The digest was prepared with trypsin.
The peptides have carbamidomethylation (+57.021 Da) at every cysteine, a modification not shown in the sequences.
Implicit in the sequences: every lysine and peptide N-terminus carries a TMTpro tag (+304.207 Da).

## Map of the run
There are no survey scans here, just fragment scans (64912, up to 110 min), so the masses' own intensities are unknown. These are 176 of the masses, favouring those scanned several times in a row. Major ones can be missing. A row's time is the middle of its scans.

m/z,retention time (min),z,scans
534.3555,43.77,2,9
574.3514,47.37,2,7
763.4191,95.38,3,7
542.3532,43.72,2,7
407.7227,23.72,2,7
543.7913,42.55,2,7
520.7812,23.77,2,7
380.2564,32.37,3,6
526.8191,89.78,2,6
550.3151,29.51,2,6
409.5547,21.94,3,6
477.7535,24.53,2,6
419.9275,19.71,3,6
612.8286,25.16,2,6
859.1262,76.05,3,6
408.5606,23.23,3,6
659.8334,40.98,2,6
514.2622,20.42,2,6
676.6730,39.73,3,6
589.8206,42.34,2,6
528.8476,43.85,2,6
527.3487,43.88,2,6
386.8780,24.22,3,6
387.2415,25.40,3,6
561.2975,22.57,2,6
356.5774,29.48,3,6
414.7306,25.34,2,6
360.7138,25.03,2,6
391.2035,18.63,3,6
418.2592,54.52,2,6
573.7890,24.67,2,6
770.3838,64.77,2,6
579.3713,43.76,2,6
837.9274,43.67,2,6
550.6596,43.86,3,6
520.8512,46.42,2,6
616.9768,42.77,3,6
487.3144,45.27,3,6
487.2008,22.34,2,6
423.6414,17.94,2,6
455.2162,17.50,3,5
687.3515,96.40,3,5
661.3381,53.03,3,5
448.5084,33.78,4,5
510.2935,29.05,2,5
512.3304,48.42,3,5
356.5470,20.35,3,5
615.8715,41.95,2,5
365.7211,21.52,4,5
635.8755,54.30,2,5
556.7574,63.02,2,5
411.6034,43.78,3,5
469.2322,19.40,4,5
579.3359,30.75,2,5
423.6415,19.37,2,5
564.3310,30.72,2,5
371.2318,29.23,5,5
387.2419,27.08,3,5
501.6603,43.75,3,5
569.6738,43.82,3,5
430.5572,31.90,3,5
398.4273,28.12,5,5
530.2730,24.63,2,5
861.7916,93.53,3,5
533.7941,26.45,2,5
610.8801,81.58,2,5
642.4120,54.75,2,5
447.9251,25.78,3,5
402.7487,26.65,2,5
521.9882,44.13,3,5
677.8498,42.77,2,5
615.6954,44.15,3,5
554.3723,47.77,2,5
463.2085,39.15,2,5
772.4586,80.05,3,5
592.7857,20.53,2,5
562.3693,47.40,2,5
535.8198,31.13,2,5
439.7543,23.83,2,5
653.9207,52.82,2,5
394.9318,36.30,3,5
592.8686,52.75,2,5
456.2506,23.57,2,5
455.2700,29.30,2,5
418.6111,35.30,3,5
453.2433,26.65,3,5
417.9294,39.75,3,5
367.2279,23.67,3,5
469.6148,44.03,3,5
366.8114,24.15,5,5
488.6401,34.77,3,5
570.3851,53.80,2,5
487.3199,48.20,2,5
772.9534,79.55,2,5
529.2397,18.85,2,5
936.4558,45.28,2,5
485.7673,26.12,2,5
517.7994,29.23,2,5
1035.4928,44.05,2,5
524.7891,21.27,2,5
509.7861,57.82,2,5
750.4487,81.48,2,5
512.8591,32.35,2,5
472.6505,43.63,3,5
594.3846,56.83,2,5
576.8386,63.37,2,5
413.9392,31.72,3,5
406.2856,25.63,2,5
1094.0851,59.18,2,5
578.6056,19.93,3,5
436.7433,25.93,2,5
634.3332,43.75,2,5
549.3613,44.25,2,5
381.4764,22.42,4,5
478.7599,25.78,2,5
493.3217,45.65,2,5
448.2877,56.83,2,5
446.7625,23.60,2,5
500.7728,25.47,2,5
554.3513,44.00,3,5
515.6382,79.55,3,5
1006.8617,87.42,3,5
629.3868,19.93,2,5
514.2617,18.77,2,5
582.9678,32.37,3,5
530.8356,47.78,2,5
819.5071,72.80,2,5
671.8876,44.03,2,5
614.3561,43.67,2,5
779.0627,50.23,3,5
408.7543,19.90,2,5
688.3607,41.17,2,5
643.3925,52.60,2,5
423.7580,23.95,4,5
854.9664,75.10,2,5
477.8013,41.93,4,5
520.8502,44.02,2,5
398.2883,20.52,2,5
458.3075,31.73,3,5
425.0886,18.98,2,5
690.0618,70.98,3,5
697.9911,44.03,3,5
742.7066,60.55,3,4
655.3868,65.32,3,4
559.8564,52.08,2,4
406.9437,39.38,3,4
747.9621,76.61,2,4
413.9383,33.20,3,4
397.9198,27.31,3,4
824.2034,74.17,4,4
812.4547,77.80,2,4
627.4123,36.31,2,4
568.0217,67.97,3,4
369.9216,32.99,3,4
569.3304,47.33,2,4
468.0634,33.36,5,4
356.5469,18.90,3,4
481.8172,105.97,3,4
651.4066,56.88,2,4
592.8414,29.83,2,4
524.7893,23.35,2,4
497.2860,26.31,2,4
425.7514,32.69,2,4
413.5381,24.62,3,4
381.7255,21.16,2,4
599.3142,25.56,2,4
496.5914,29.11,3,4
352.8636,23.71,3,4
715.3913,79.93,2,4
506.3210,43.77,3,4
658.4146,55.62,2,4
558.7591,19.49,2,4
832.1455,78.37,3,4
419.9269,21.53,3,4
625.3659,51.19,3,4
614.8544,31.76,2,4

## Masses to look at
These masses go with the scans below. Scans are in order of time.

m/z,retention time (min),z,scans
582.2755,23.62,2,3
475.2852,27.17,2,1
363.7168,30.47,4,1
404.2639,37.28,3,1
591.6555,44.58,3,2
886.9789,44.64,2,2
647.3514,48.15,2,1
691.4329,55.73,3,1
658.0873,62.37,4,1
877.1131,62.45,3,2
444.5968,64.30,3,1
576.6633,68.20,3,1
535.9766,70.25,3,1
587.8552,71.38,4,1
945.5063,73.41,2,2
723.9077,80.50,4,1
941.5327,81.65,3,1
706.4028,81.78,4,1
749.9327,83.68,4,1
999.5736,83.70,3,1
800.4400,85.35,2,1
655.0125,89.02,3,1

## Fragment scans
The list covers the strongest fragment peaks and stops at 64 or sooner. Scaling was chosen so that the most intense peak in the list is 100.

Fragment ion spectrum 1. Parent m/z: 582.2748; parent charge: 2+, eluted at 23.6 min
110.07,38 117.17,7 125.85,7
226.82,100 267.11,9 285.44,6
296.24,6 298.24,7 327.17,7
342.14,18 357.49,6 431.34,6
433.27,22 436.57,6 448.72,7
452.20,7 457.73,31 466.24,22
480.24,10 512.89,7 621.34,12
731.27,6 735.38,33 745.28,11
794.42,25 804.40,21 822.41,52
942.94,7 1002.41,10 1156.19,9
Fragment assignments:
* 342.14 = y3 +HEG
* 731.27 = y7
* 433.27 = b1 +Q
* 621.34 = b3 +MG
* 735.38 = b4 +N
* 822.41 = b5 +S
* 480.24 = b6^2+ +H
* 804.40 = b5-18
* 794.42 = a5
* 267.11 = int. HE
* 110.07 = imm(H)
Best hit: QMGNSHEG [0.75]

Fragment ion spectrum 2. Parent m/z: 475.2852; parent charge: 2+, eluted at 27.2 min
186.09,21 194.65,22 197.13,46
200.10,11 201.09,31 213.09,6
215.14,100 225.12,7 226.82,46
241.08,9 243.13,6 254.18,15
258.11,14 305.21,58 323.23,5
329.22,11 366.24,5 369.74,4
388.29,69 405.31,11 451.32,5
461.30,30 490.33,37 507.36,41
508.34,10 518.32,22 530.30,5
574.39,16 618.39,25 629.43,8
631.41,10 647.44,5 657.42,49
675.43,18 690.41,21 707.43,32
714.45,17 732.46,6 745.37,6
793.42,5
Fragment assignments: nothing assigned
Best hit: unassigned

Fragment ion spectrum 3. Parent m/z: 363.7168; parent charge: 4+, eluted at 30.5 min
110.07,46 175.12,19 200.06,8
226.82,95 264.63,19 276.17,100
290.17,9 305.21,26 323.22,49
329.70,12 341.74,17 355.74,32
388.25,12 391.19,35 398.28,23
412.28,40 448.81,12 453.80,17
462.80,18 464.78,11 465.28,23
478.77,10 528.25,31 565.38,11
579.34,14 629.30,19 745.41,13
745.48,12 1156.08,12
Fragment assignments: nothing assigned
Best hit: no confident match

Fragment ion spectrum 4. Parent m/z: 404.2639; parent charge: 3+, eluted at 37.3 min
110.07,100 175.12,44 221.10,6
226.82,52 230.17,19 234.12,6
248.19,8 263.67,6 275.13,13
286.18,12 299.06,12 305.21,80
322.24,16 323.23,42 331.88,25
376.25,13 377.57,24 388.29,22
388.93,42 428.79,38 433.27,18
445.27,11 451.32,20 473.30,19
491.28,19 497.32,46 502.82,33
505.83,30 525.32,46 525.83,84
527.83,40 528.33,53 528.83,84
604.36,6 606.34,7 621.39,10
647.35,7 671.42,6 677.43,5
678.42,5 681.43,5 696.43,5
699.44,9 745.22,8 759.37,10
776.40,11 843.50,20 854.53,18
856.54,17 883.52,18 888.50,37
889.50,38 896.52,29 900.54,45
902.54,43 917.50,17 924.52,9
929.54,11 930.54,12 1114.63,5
Fragment assignments: nothing assigned
Best hit: no confident match

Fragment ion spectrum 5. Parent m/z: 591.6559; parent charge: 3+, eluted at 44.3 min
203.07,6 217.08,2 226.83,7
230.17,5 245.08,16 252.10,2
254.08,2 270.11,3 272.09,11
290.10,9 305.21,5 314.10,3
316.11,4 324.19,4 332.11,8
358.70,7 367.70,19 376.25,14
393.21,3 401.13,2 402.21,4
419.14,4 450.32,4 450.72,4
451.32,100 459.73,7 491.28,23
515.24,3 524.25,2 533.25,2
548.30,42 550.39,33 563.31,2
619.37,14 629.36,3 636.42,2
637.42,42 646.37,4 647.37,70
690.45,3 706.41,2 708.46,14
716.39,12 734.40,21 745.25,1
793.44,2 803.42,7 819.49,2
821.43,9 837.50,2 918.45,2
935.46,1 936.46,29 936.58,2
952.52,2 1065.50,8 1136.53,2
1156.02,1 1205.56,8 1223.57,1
Fragment assignments:
* 451.32 = y1 +K
* 550.39 = y2 +V
* 637.42 = y3 +S
* 708.46 = y4 +A
* 837.50 = y5 +E
* 952.52 = y6 +D
* 376.25 = b1 +A
* 491.28 = b2 +N[+0.9840]
* 548.30 = b3 +G
* 647.37 = b4 +V
* 734.40 = b5 +S
* 821.43 = b6 +S
* 936.46 = b7 +D
* 1065.50 = b8 +E
* 1136.53 = b9 +A
* 1223.57 = b10 +S
* 690.45 = y4-18
* 819.49 = y5-18
* 629.36 = b4-18
* 716.39 = b5-18
* 803.42 = b6-18
* 918.45 = b7-18
* 1205.56 = b10-18
* 619.37 = a4
* 706.41 = a5
* 793.44 = a6
* 203.07 = int. SD
* 217.08 = int. DE-28
* 245.08 = int. DE
* 272.09 = int. SSD-18
* 290.10 = int. SSD
* 314.10 = int. SDE-18
* 316.11 = int. DEA
* 332.11 = int. SDE
* 419.14 = int. SSDE
* 305.21 = intact tag
Best hit: AN[+0.9840]GVSSDEASVK [0.99]

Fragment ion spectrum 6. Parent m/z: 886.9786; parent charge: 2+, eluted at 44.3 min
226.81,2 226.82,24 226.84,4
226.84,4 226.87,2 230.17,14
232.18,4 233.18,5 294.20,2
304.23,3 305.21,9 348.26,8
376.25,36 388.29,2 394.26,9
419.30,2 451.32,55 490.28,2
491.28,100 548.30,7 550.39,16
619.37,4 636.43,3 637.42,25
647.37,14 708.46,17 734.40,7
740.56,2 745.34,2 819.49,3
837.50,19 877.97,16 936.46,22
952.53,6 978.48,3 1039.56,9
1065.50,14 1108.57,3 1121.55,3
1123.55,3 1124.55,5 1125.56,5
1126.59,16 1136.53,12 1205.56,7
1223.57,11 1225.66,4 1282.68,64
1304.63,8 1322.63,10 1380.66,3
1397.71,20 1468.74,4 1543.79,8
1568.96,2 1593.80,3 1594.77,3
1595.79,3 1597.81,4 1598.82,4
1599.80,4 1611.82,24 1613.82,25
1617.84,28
The same neutral mass as scan 5, in a different charge state and at about the same time. The peaks in common include that scan's b9, b10, y1, y2, y3, y4, y5 and y6.
Fragment assignments:
* 451.32 = y1 +K
* 550.39 = y2 +V
* 637.42 = y3 +S
* 708.46 = y4 +A
* 837.50 = y5 +E
* 952.53 = y6 +D
* 1039.56 = y7 +S
* 1126.59 = y8 +S
* 1225.66 = y9 +V
* 1282.68 = y10 +G
* 1397.71 = y11 +N[+0.9840]
* 376.25 = b1 +A
* 491.28 = b2 +N[+0.9840]
* 548.30 = b3 +G
* 647.37 = b4 +V
* 734.40 = b5 +S
* 936.46 = b7 +SD
* 1065.50 = b8 +E
* 1136.53 = b9 +A
* 1223.57 = b10 +S
* 1322.63 = b11 +V
* 819.49 = y5-18
* 1205.56 = b10-18
* 1304.63 = b11-18
* 348.26 = a1
* 619.37 = a4
* 877.97 = precursor-18^2+
* 305.21 = intact tag
Best hit: AN[+0.9840]GVSSDEASVK [0.99]

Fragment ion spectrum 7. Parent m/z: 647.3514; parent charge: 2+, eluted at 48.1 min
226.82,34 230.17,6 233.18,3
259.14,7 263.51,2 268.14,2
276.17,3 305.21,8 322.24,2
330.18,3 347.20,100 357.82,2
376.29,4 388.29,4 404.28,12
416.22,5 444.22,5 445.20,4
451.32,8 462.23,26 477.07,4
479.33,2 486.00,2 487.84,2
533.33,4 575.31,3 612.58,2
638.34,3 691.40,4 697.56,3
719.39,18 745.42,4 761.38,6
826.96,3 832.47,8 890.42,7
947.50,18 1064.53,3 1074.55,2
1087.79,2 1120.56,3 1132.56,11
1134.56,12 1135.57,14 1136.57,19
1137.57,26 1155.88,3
Fragment assignments:
* 276.17 = y2 +TR
* 347.20 = y3 +A
* 462.23 = y4 +N[+0.9840]
* 575.31 = y5 +L
* 761.38 = y7 +DA
* 890.42 = y8 +E
* 404.28 = b1 +V
* 533.33 = b2 +E
* 719.39 = b4 +DA
* 832.47 = b5 +L
* 947.50 = b6 +N[+0.9840]
* 259.14 = y2-17
* 330.18 = y3-17
* 444.22 = y4-18
* 445.20 = y4-17
* 376.29 = a1
* 691.40 = a4
* 638.34 = precursor-18^2+
* 305.21 = intact tag
Best hit: VEDALN[+0.9840]ATR [0.99]

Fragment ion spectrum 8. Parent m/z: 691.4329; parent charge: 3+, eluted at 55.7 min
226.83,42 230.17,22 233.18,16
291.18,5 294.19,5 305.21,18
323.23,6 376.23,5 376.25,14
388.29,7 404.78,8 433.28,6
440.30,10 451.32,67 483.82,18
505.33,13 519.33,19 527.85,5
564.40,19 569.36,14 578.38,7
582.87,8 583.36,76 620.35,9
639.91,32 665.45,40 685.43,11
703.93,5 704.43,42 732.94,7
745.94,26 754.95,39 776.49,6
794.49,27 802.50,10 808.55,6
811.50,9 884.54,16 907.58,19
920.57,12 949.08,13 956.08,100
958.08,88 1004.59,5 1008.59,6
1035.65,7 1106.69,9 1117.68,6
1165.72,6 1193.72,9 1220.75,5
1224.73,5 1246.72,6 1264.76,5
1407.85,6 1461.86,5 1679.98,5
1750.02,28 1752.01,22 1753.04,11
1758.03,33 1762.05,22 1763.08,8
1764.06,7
Fragment assignments:
* 451.32 = y1 +K
* 564.40 = y2 +I
* 665.45 = y3 +T
* 794.49 = y4 +E
* 907.58 = y5 +L
* 1035.65 = y6 +Q
* 1106.69 = y7 +A
* 1193.72 = y8 +S
* 1264.76 = y9 +A
* 376.25 = b1 +A
* 808.55 = b2 +K
* 404.78 = b2^2+
* 440.30 = b3^2+ +A
* 483.82 = b4^2+ +S
* 519.33 = b5^2+ +A
* 1165.72 = b6 +Q
* 583.36 = b6^2+
* 639.91 = b7^2+ +L
* 1407.85 = b8 +E
* 704.43 = b8^2+
* 754.95 = b9^2+ +T
* 811.50 = b10^2+ +I
* 776.49 = y4-18
* 1246.72 = y9-18
* 745.94 = b9-18^2+
* 802.50 = b10-18^2+
* 685.43 = precursor-18^3+
* 305.21 = intact tag
Best hit: AKASAQLETIK [0.99]

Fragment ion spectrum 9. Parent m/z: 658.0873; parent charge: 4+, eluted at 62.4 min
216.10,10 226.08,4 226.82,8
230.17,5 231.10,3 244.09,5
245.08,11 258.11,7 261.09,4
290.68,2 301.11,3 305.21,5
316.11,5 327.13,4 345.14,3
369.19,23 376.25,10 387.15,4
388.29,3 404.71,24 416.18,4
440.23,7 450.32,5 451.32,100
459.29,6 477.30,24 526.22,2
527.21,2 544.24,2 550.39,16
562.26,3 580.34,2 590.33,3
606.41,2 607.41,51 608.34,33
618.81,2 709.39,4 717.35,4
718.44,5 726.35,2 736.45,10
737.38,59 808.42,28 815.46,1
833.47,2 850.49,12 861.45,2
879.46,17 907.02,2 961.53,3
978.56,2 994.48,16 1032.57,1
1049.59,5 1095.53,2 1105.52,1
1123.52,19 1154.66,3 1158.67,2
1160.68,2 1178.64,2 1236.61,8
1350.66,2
Fragment assignments:
* 451.32 = y1 +K
* 550.39 = y2 +V
* 607.41 = y3 +G
* 736.45 = y4 +E
* 850.49 = y5 +N
* 978.56 = y6 +Q
* 1049.59 = y7 +A
* 1178.64 = y8 +E
* 376.25 = b1 +A
* 477.30 = b2 +T
* 608.34 = b3 +M
* 737.38 = b4 +E
* 808.42 = b5 +A
* 879.46 = b6 +A
* 994.48 = b7 +D
* 1123.52 = b8 +E
* 1236.61 = b9 +I
* 1350.66 = b10 +N
* 718.44 = y4-18
* 833.47 = y5-17
* 961.53 = y6-17
* 1032.57 = y7-17
* 459.29 = b2-18
* 590.33 = b3-18
* 861.45 = b6-18
* 1105.52 = b8-18
* 580.34 = a3
* 709.39 = a4
* 1095.53 = a8
* 216.10 = int. NT
* 226.08 = int. NE-18
* 231.10 = int. TE
* 244.09 = int. NE
* 245.08 = int. DE
* 258.11 = int. AAD
* 261.09 = int. ME
* 301.11 = int. NEG
* 316.11 = int. ADE
* 327.13 = int. NTE-18
* 345.14 = int. NTE
* 387.15 = int. EAAD
* 416.18 = int. NTEA
* 305.21 = intact tag
Best hit: ATMEAADEINTEAQNEGVK [0.99]

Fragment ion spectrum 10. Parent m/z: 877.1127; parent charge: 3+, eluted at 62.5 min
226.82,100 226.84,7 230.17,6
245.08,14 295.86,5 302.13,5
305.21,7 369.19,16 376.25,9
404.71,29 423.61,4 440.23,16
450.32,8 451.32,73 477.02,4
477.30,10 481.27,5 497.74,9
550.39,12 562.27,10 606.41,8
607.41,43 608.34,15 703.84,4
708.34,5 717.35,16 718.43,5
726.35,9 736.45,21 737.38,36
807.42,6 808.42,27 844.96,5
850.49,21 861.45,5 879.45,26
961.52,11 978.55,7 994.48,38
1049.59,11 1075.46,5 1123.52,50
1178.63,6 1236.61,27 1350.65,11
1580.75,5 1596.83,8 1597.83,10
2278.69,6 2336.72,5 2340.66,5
The same neutral mass as scan 9, at another charge and at about the same time. The peaks in common include scan 9's y1, y2, y3, y4, y5, y6, y7 and y8.
Fragment assignments:
* 451.32 = y1 +K
* 550.39 = y2 +V
* 607.41 = y3 +G
* 736.45 = y4 +E
* 850.49 = y5 +N
* 978.55 = y6 +Q
* 1049.59 = y7 +A
* 1178.63 = y8 +E
* 376.25 = b1 +A
* 477.30 = b2 +T
* 608.34 = b3 +M
* 737.38 = b4 +E
* 808.42 = b5 +A
* 879.45 = b6 +A
* 994.48 = b7 +D
* 1123.52 = b8 +E
* 1236.61 = b9 +I
* 1350.65 = b10 +N
* 1580.75 = b12 +TE
* 718.43 = y4-18
* 961.52 = y6-17
* 481.27 = y6-17^2+
* 861.45 = b6-18
* 245.08 = int. DE
* 302.13 = int. TEA
* 305.21 = intact tag
Best hit: ATMEAADEINTEAQNEGVK [0.99]

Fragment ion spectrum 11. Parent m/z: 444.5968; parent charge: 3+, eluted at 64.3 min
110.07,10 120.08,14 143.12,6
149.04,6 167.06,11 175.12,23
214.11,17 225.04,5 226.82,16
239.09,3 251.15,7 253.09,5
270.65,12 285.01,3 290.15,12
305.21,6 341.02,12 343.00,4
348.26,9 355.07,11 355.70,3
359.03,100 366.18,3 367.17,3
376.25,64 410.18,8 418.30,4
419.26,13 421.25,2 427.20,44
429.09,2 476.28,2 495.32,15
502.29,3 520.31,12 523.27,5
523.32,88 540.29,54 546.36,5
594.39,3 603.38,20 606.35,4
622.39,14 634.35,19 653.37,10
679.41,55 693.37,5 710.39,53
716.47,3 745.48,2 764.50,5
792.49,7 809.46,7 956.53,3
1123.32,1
Fragment assignments:
* 175.12 = y1 +R
* 290.15 = y2 +D
* 427.20 = y3 +H
* 214.11 = y3^2+
* 540.29 = y4 +L
* 270.65 = y4^2+
* 653.37 = y5 +I
* 710.39 = y6 +G
* 355.70 = y6^2+
* 809.46 = y7 +V
* 956.53 = y8 +F
* 376.25 = b1 +A
* 523.32 = b2 +F
* 622.39 = b3 +V
* 679.41 = b4 +G
* 792.49 = b5 +I
* 410.18 = y3-17
* 523.27 = y4-17
* 693.37 = y6-17
* 348.26 = a1
* 495.32 = a2
* 594.39 = a3
* 764.50 = a5
* 251.15 = int. LH
* 253.09 = int. HD
* 366.18 = int. LHD
* 421.25 = int. GILH
* 110.07 = imm(H)
* 120.08 = imm(F)
* 305.21 = intact tag
Best hit: AFVGILHDR [0.99]

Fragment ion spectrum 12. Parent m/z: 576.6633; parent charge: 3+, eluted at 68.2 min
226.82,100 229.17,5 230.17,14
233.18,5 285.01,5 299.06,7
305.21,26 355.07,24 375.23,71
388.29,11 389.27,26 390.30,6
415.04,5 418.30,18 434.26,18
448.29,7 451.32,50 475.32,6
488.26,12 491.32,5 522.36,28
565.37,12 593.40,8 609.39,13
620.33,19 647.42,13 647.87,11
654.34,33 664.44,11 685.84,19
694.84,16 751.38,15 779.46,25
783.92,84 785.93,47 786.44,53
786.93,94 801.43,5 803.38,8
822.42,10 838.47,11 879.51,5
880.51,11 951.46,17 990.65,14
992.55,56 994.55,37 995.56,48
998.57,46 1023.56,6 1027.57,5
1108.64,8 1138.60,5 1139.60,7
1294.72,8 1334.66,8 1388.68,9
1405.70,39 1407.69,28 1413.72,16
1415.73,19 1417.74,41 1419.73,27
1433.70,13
Fragment assignments:
* 664.44 = y3 +GKR
* 389.27 = y4^2+ +L
* 1108.64 = y7 +MAE
* 1294.72 = y8 +W
* 647.87 = y8^2+
* 434.26 = b1 +E
* 620.33 = b2 +W
* 751.38 = b3 +M
* 822.42 = b4 +A
* 951.46 = b5 +E
* 647.42 = y3-17
* 305.21 = intact tag
Best hit: EWMAELGKR [0.90]

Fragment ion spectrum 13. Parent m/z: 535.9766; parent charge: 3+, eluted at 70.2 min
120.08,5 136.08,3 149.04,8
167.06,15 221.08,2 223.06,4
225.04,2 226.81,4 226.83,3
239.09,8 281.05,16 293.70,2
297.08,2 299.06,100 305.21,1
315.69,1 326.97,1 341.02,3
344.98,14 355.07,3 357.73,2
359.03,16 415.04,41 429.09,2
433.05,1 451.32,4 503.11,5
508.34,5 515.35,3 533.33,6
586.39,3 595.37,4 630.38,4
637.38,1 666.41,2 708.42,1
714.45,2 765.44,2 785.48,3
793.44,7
Fragment assignments:
* 451.32 = y1 +K
* 508.34 = y2 +G
* 595.37 = y3 +S
* 666.41 = y4 +A
* 533.33 = b2 +LD
* 630.38 = b3 +P
* 793.44 = b4 +Y
* 765.44 = a4
* 120.08 = imm(F)
* 136.08 = imm(Y)
* 305.21 = intact tag
Best hit: LDPYFASGK [0.90]

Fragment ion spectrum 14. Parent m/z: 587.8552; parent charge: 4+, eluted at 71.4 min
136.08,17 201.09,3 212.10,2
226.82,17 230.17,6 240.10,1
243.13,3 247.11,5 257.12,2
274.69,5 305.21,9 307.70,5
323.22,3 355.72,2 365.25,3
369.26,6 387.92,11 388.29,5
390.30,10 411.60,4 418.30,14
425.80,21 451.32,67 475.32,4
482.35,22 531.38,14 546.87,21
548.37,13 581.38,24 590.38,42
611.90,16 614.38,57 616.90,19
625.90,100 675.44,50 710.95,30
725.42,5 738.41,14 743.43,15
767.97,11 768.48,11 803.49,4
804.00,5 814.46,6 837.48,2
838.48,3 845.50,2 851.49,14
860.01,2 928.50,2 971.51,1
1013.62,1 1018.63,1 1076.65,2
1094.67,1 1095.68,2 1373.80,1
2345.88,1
Fragment assignments:
* 451.32 = y1 +K
* 614.38 = y2 +Y
* 307.70 = y2^2+
* 743.43 = y3 +E
* 814.46 = y4 +A
* 928.50 = y5 +N
* 369.26 = b1^2+ +K
* 425.80 = b2^2+ +L
* 482.35 = b3^2+ +I
* 546.87 = b4^2+ +E
* 590.38 = b5^2+ +S
* 625.90 = b6^2+ +A
* 675.44 = b7^2+ +V
* 710.95 = b8^2+ +A
* 767.97 = b9^2+ +N
* 803.49 = b10^2+ +A
* 725.42 = y3-18
* 581.38 = b5-18^2+
* 616.90 = b6-18^2+
* 201.09 = int. AE
* 243.13 = int. IE
* 257.12 = int. ANA
* 136.08 = imm(Y)
* 305.21 = intact tag
* 768.48 = b9^2+ isotope
* 804.00 = b10^2+ isotope
Best hit: KLIESAVANAEYK [0.99]

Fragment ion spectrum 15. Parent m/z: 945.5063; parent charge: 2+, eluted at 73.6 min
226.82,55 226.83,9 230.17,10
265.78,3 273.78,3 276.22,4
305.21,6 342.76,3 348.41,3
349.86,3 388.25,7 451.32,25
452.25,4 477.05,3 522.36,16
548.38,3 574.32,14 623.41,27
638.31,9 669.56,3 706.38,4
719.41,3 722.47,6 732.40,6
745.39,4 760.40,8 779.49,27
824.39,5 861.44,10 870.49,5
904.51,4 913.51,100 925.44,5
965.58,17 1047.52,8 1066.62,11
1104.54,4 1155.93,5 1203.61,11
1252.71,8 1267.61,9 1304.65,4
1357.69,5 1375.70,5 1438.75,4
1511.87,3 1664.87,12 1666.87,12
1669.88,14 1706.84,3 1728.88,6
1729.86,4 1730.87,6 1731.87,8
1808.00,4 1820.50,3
Fragment assignments:
* 451.32 = y1 +K
* 522.36 = y2 +A
* 623.41 = y3 +T
* 722.47 = y4 +V
* 779.49 = y5 +G
* 965.58 = y6 +W
* 1066.62 = y7 +T
* 1252.71 = y8 +W
* 452.25 = b1 +M[+15.9949]
* 638.31 = b3 +GE
* 824.39 = b4 +W
* 925.44 = b5 +T
* 1267.61 = b8 +WGV
* 574.32 = b3-64
* 760.40 = b4-64
* 861.44 = b5-64
* 1047.52 = b6-64
* 1104.54 = b7-64
* 1203.61 = b8-64
* 1304.65 = b9-64
* 1375.70 = b10-64
* 913.51 = precursor-64^2+
* 305.21 = intact tag
Best hit: M[+15.9949]GEWTWGVTAK [0.99]

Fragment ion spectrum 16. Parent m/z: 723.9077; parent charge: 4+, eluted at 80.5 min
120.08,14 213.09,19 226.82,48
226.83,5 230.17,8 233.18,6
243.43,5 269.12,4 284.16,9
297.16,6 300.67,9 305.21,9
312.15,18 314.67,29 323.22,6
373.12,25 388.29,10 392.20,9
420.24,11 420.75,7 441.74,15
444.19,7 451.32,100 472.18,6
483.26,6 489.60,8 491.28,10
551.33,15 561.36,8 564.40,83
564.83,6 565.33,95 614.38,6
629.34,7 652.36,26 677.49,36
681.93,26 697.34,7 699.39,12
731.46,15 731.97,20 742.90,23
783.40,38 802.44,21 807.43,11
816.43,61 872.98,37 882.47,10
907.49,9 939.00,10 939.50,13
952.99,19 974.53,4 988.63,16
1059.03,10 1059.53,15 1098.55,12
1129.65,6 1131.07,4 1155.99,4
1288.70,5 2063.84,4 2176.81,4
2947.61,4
Fragment assignments:
* 451.32 = y1 +K
* 564.40 = y2 +I
* 677.49 = y3 +L
* 988.63 = y6 +PDV
* 420.24 = b1 +D
* 697.34 = b3 +YN
* 1129.65 = b4 +K
* 565.33 = b4^2+
* 699.39 = b7^2+ +PGN
* 742.90 = b8^2+ +S
* 816.43 = b9^2+ +F
* 872.98 = b10^2+ +I
* 952.99 = b11^2+ +C
* 1059.03 = b13^2+ +PD
* 807.43 = b9-18^2+
* 213.09 = int. PD
* 269.12 = int. PGN
* 312.15 = int. PDV
* 373.12 = int. CPD
* 472.18 = int. CPDV
* 120.08 = imm(F)
* 305.21 = intact tag
* 1059.53 = b13^2+ isotope
Best hit: DYNKPGNSFICPDVLIK [0.99]

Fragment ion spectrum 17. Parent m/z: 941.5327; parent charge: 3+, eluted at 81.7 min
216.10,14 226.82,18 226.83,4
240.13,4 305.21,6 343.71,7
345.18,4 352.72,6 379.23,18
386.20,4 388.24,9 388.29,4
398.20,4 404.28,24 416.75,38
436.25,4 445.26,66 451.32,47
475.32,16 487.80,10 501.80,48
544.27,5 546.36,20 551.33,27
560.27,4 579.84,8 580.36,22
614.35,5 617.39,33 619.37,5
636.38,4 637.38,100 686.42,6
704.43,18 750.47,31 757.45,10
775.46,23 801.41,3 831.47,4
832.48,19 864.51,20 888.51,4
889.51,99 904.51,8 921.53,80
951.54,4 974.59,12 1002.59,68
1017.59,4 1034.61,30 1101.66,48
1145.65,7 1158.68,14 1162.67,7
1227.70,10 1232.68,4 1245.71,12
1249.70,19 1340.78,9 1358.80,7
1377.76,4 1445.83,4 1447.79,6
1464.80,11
Fragment assignments:
* 451.32 = y1 +K
* 580.36 = y2 +E
* 637.38 = y3 +G
* 750.47 = y4 +L
* 864.51 = y5 +N
* 921.53 = y6 +G
* 1034.61 = y7 +L
* 1162.67 = y8 +Q
* 1249.70 = y9 +S
* 1377.76 = y10 +Q
* 1464.80 = y11 +S
* 404.28 = b1 +V
* 475.32 = b2 +A
* 546.36 = b3 +A
* 617.39 = b4 +A
* 704.43 = b5 +S
* 775.46 = b6 +A
* 832.48 = b7 +G
* 889.51 = b8 +G
* 1002.59 = b9 +I
* 1101.66 = b10 +V
* 1158.68 = b11 +G
* 1245.71 = b12 +S
* 1358.80 = b13 +L
* 1445.83 = b14 +S
* 619.37 = y3-18
* 904.51 = y6-17
* 1017.59 = y7-17
* 1145.65 = y8-17
* 1232.68 = y9-17
* 686.42 = b5-18
* 757.45 = b6-18
* 1227.70 = b12-18
* 1340.78 = b13-18
* 974.59 = a9
* 216.10 = int. SQ
* 345.18 = int. GSLS
* 386.20 = int. SQLG
* 305.21 = intact tag
Best hit: VAAASAGGIVGSLSQSQLGNLGEK [0.99]

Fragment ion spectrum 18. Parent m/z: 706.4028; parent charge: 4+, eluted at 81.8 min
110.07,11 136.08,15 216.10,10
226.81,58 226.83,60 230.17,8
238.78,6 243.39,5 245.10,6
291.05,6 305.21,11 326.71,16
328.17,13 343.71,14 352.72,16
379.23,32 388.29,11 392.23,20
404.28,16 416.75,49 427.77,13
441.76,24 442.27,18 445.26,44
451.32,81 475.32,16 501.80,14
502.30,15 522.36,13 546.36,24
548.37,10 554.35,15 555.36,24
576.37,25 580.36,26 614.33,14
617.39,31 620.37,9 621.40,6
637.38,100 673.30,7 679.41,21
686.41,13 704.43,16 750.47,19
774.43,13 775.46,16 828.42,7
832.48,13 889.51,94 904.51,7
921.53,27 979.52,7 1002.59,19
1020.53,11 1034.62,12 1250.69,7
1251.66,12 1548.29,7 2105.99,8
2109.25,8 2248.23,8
The same neutral mass as scan 17, in a different charge state and at about the same time. Recurring here: scan 17's b8, b9, y1, y2, y3, y4, y6 and y7.
Fragment assignments:
* 451.32 = y1 +K
* 580.36 = y2 +E
* 637.38 = y3 +G
* 750.47 = y4 +L
* 921.53 = y6 +GN
* 1034.62 = y7 +L
* 404.28 = b1 +V
* 475.32 = b2 +A
* 546.36 = b3 +A
* 617.39 = b4 +A
* 704.43 = b5 +S
* 775.46 = b6 +A
* 832.48 = b7 +G
* 889.51 = b8 +G
* 1002.59 = b9 +I
* 686.41 = b5-18
* 216.10 = int. SQ
* 305.21 = intact tag
Best hit: VAAASAGGIVGSLSQSQLGNLGEK [0.99]

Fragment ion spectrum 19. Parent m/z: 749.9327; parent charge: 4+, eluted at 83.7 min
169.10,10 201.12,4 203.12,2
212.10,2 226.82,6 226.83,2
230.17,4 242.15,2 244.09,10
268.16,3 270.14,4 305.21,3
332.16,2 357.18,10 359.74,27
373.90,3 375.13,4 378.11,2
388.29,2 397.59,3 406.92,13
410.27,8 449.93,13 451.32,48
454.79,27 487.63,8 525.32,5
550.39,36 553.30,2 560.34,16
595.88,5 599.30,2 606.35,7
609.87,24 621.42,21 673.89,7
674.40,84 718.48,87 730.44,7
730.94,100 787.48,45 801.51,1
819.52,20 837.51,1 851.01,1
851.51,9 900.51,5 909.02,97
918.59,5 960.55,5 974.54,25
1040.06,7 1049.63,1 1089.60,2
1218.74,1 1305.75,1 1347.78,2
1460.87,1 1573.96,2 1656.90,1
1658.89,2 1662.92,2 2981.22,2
Fragment assignments:
* 451.32 = y1 +K
* 550.39 = y2 +V
* 621.42 = y3 +A
* 718.48 = y4 +P
* 359.74 = y4^2+
* 819.52 = y5 +T
* 410.27 = y5^2+
* 918.59 = y6 +V
* 1049.63 = y7 +M
* 525.32 = y7^2+
* 454.79 = b3^2+ +GNK
* 560.34 = b5^2+ +PN
* 1218.74 = b6 +V
* 609.87 = b6^2+
* 1347.78 = b7 +E
* 674.40 = b7^2+
* 1460.87 = b8 +L
* 730.94 = b8^2+
* 1573.96 = b9 +I
* 787.48 = b9^2+
* 851.51 = b10^2+ +Q
* 909.02 = b11^2+ +D
* 974.54 = b12^2+ +M
* 1040.06 = b13^2+ +M
* 1089.60 = b14^2+ +V
* 801.51 = y5-18
* 900.51 = b11-17^2+
* 169.10 = int. PA
* 201.12 = int. VT
* 212.10 = int. PN
* 242.15 = int. IQ
* 244.09 = int. QD
* 268.16 = int. PAV
* 270.14 = int. TPA
* 332.16 = int. MVT
* 357.18 = int. IQD
* 375.13 = int. QDM
* 378.11 = int. DMM
* 553.30 = int. PNVEL
* 305.21 = intact tag
Best hit: GNKPNVELIQDMMVTPAVK [0.99]

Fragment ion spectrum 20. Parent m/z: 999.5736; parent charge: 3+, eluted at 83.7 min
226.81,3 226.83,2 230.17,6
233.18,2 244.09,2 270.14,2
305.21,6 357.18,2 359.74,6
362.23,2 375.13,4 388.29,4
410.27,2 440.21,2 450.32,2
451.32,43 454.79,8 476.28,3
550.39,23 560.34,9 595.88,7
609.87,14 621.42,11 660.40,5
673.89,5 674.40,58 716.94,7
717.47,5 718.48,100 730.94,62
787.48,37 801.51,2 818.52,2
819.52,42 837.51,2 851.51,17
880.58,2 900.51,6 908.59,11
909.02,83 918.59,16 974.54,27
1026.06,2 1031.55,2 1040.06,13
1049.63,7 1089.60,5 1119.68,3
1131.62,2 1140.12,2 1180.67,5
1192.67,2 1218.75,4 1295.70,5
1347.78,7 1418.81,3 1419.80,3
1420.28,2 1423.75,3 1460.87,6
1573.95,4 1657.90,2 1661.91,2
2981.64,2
Same neutral mass as scan 19, at another charge and at about the same time. The peaks in common include scan 19's y2, y3, y4, y4^2+, y5, y5^2+, y6 and y7.
Fragment assignments:
* 451.32 = y1 +K
* 550.39 = y2 +V
* 621.42 = y3 +A
* 718.48 = y4 +P
* 359.74 = y4^2+
* 819.52 = y5 +T
* 410.27 = y5^2+
* 918.59 = y6 +V
* 1049.63 = y7 +M
* 1180.67 = y8 +M
* 1295.70 = y9 +D
* 1423.75 = y10 +Q
* 362.23 = b1 +G
* 476.28 = b2 +N
* 454.79 = b3^2+ +K
* 1119.68 = b5 +PN
* 560.34 = b5^2+
* 1218.75 = b6 +V
* 609.87 = b6^2+
* 1347.78 = b7 +E
* 674.40 = b7^2+
* 1460.87 = b8 +L
* 730.94 = b8^2+
* 1573.95 = b9 +I
* 787.48 = b9^2+
* 851.51 = b10^2+ +Q
* 909.02 = b11^2+ +D
* 974.54 = b12^2+ +M
* 1040.06 = b13^2+ +M
* 1089.60 = b14^2+ +V
* 1140.12 = b15^2+ +T
* 801.51 = y5-18
* 900.51 = b11-17^2+
* 1031.55 = b13-17^2+
* 880.58 = a3
* 244.09 = int. QD
* 270.14 = int. TPA
* 357.18 = int. IQD
* 375.13 = int. QDM
* 440.21 = int. PNVE
* 305.21 = intact tag
Best hit: GNKPNVELIQDMMVTPAVK [0.99]

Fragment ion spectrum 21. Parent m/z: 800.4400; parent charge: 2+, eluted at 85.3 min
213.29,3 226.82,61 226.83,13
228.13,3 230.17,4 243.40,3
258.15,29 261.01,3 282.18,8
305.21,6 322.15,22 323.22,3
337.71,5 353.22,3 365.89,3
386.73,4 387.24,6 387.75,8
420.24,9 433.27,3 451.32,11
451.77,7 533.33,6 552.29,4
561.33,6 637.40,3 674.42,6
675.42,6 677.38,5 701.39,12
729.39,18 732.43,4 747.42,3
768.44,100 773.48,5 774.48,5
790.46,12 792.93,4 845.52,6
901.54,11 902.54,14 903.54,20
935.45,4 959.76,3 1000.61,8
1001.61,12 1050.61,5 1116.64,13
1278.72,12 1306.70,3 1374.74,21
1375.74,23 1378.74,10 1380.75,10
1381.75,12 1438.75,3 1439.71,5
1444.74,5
Fragment assignments:
* 322.15 = y2 +M[+15.9949]R
* 420.24 = b1 +D
* 533.33 = b2 +L
* 677.38 = b4 +GS
* 790.46 = b5 +L
* 903.54 = b6 +I
* 1050.61 = b7 +F
* 1278.72 = b9 +ID
* 258.15 = y2-64
* 1116.64 = y10-64
* 768.44 = precursor-64^2+
* 305.21 = intact tag
Best hit: DLGSLIFIDM[+15.9949]R [0.90]

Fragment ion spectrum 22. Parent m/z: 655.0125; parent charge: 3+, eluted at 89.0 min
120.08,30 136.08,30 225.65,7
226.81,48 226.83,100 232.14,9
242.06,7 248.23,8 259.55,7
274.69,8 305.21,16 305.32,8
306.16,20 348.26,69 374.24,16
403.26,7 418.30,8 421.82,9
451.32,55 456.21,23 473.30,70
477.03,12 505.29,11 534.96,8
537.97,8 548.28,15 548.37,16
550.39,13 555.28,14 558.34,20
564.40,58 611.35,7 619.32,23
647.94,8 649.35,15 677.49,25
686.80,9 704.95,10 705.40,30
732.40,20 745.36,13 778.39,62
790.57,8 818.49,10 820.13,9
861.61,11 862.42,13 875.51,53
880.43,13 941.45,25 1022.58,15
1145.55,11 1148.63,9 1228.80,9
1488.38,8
Fragment assignments:
* 232.14 = y2 +GR
* 558.34 = y5 +NLV
* 705.40 = y6 +F
* 818.49 = y7 +L
* 875.51 = y8 +G
* 1022.58 = y9 +F
* 505.29 = b2 +EA
* 649.35 = b4 +SG
* 778.39 = b5 +E
* 941.45 = b6 +Y
* 1145.55 = b8 +FG
* 120.08 = imm(F)
* 136.08 = imm(Y)
* 305.21 = intact tag
Best hit: EASGEYFGLFNLVGR [0.99]

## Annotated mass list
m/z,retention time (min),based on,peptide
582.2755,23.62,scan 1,QMGNSHEG (uncertain)
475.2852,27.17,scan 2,no label
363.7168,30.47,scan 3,no label
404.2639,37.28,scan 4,no label
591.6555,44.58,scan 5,AN[+0.9840]GVSSDEASVK
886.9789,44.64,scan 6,AN[+0.9840]GVSSDEASVK
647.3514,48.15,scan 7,VEDALN[+0.9840]ATR
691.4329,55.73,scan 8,AKASAQLETIK
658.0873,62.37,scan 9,ATMEAADEINTEAQNEGVK
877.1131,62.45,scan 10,ATMEAADEINTEAQNEGVK
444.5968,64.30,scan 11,AFVGILHDR
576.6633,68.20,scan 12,EWMAELGKR
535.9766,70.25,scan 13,LDPYFASGK
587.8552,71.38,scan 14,KLIESAVANAEYK
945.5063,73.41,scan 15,M[+15.9949]GEWTWGVTAK
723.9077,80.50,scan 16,DYNKPGNSFICPDVLIK
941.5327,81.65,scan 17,VAAASAGGIVGSLSQSQLGNLGEK
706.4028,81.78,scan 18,VAAASAGGIVGSLSQSQLGNLGEK
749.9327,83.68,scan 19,GNKPNVELIQDMMVTPAVK
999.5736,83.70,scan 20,GNKPNVELIQDMMVTPAVK
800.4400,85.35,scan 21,DLGSLIFIDM[+15.9949]R
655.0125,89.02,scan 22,EASGEYFGLFNLVGR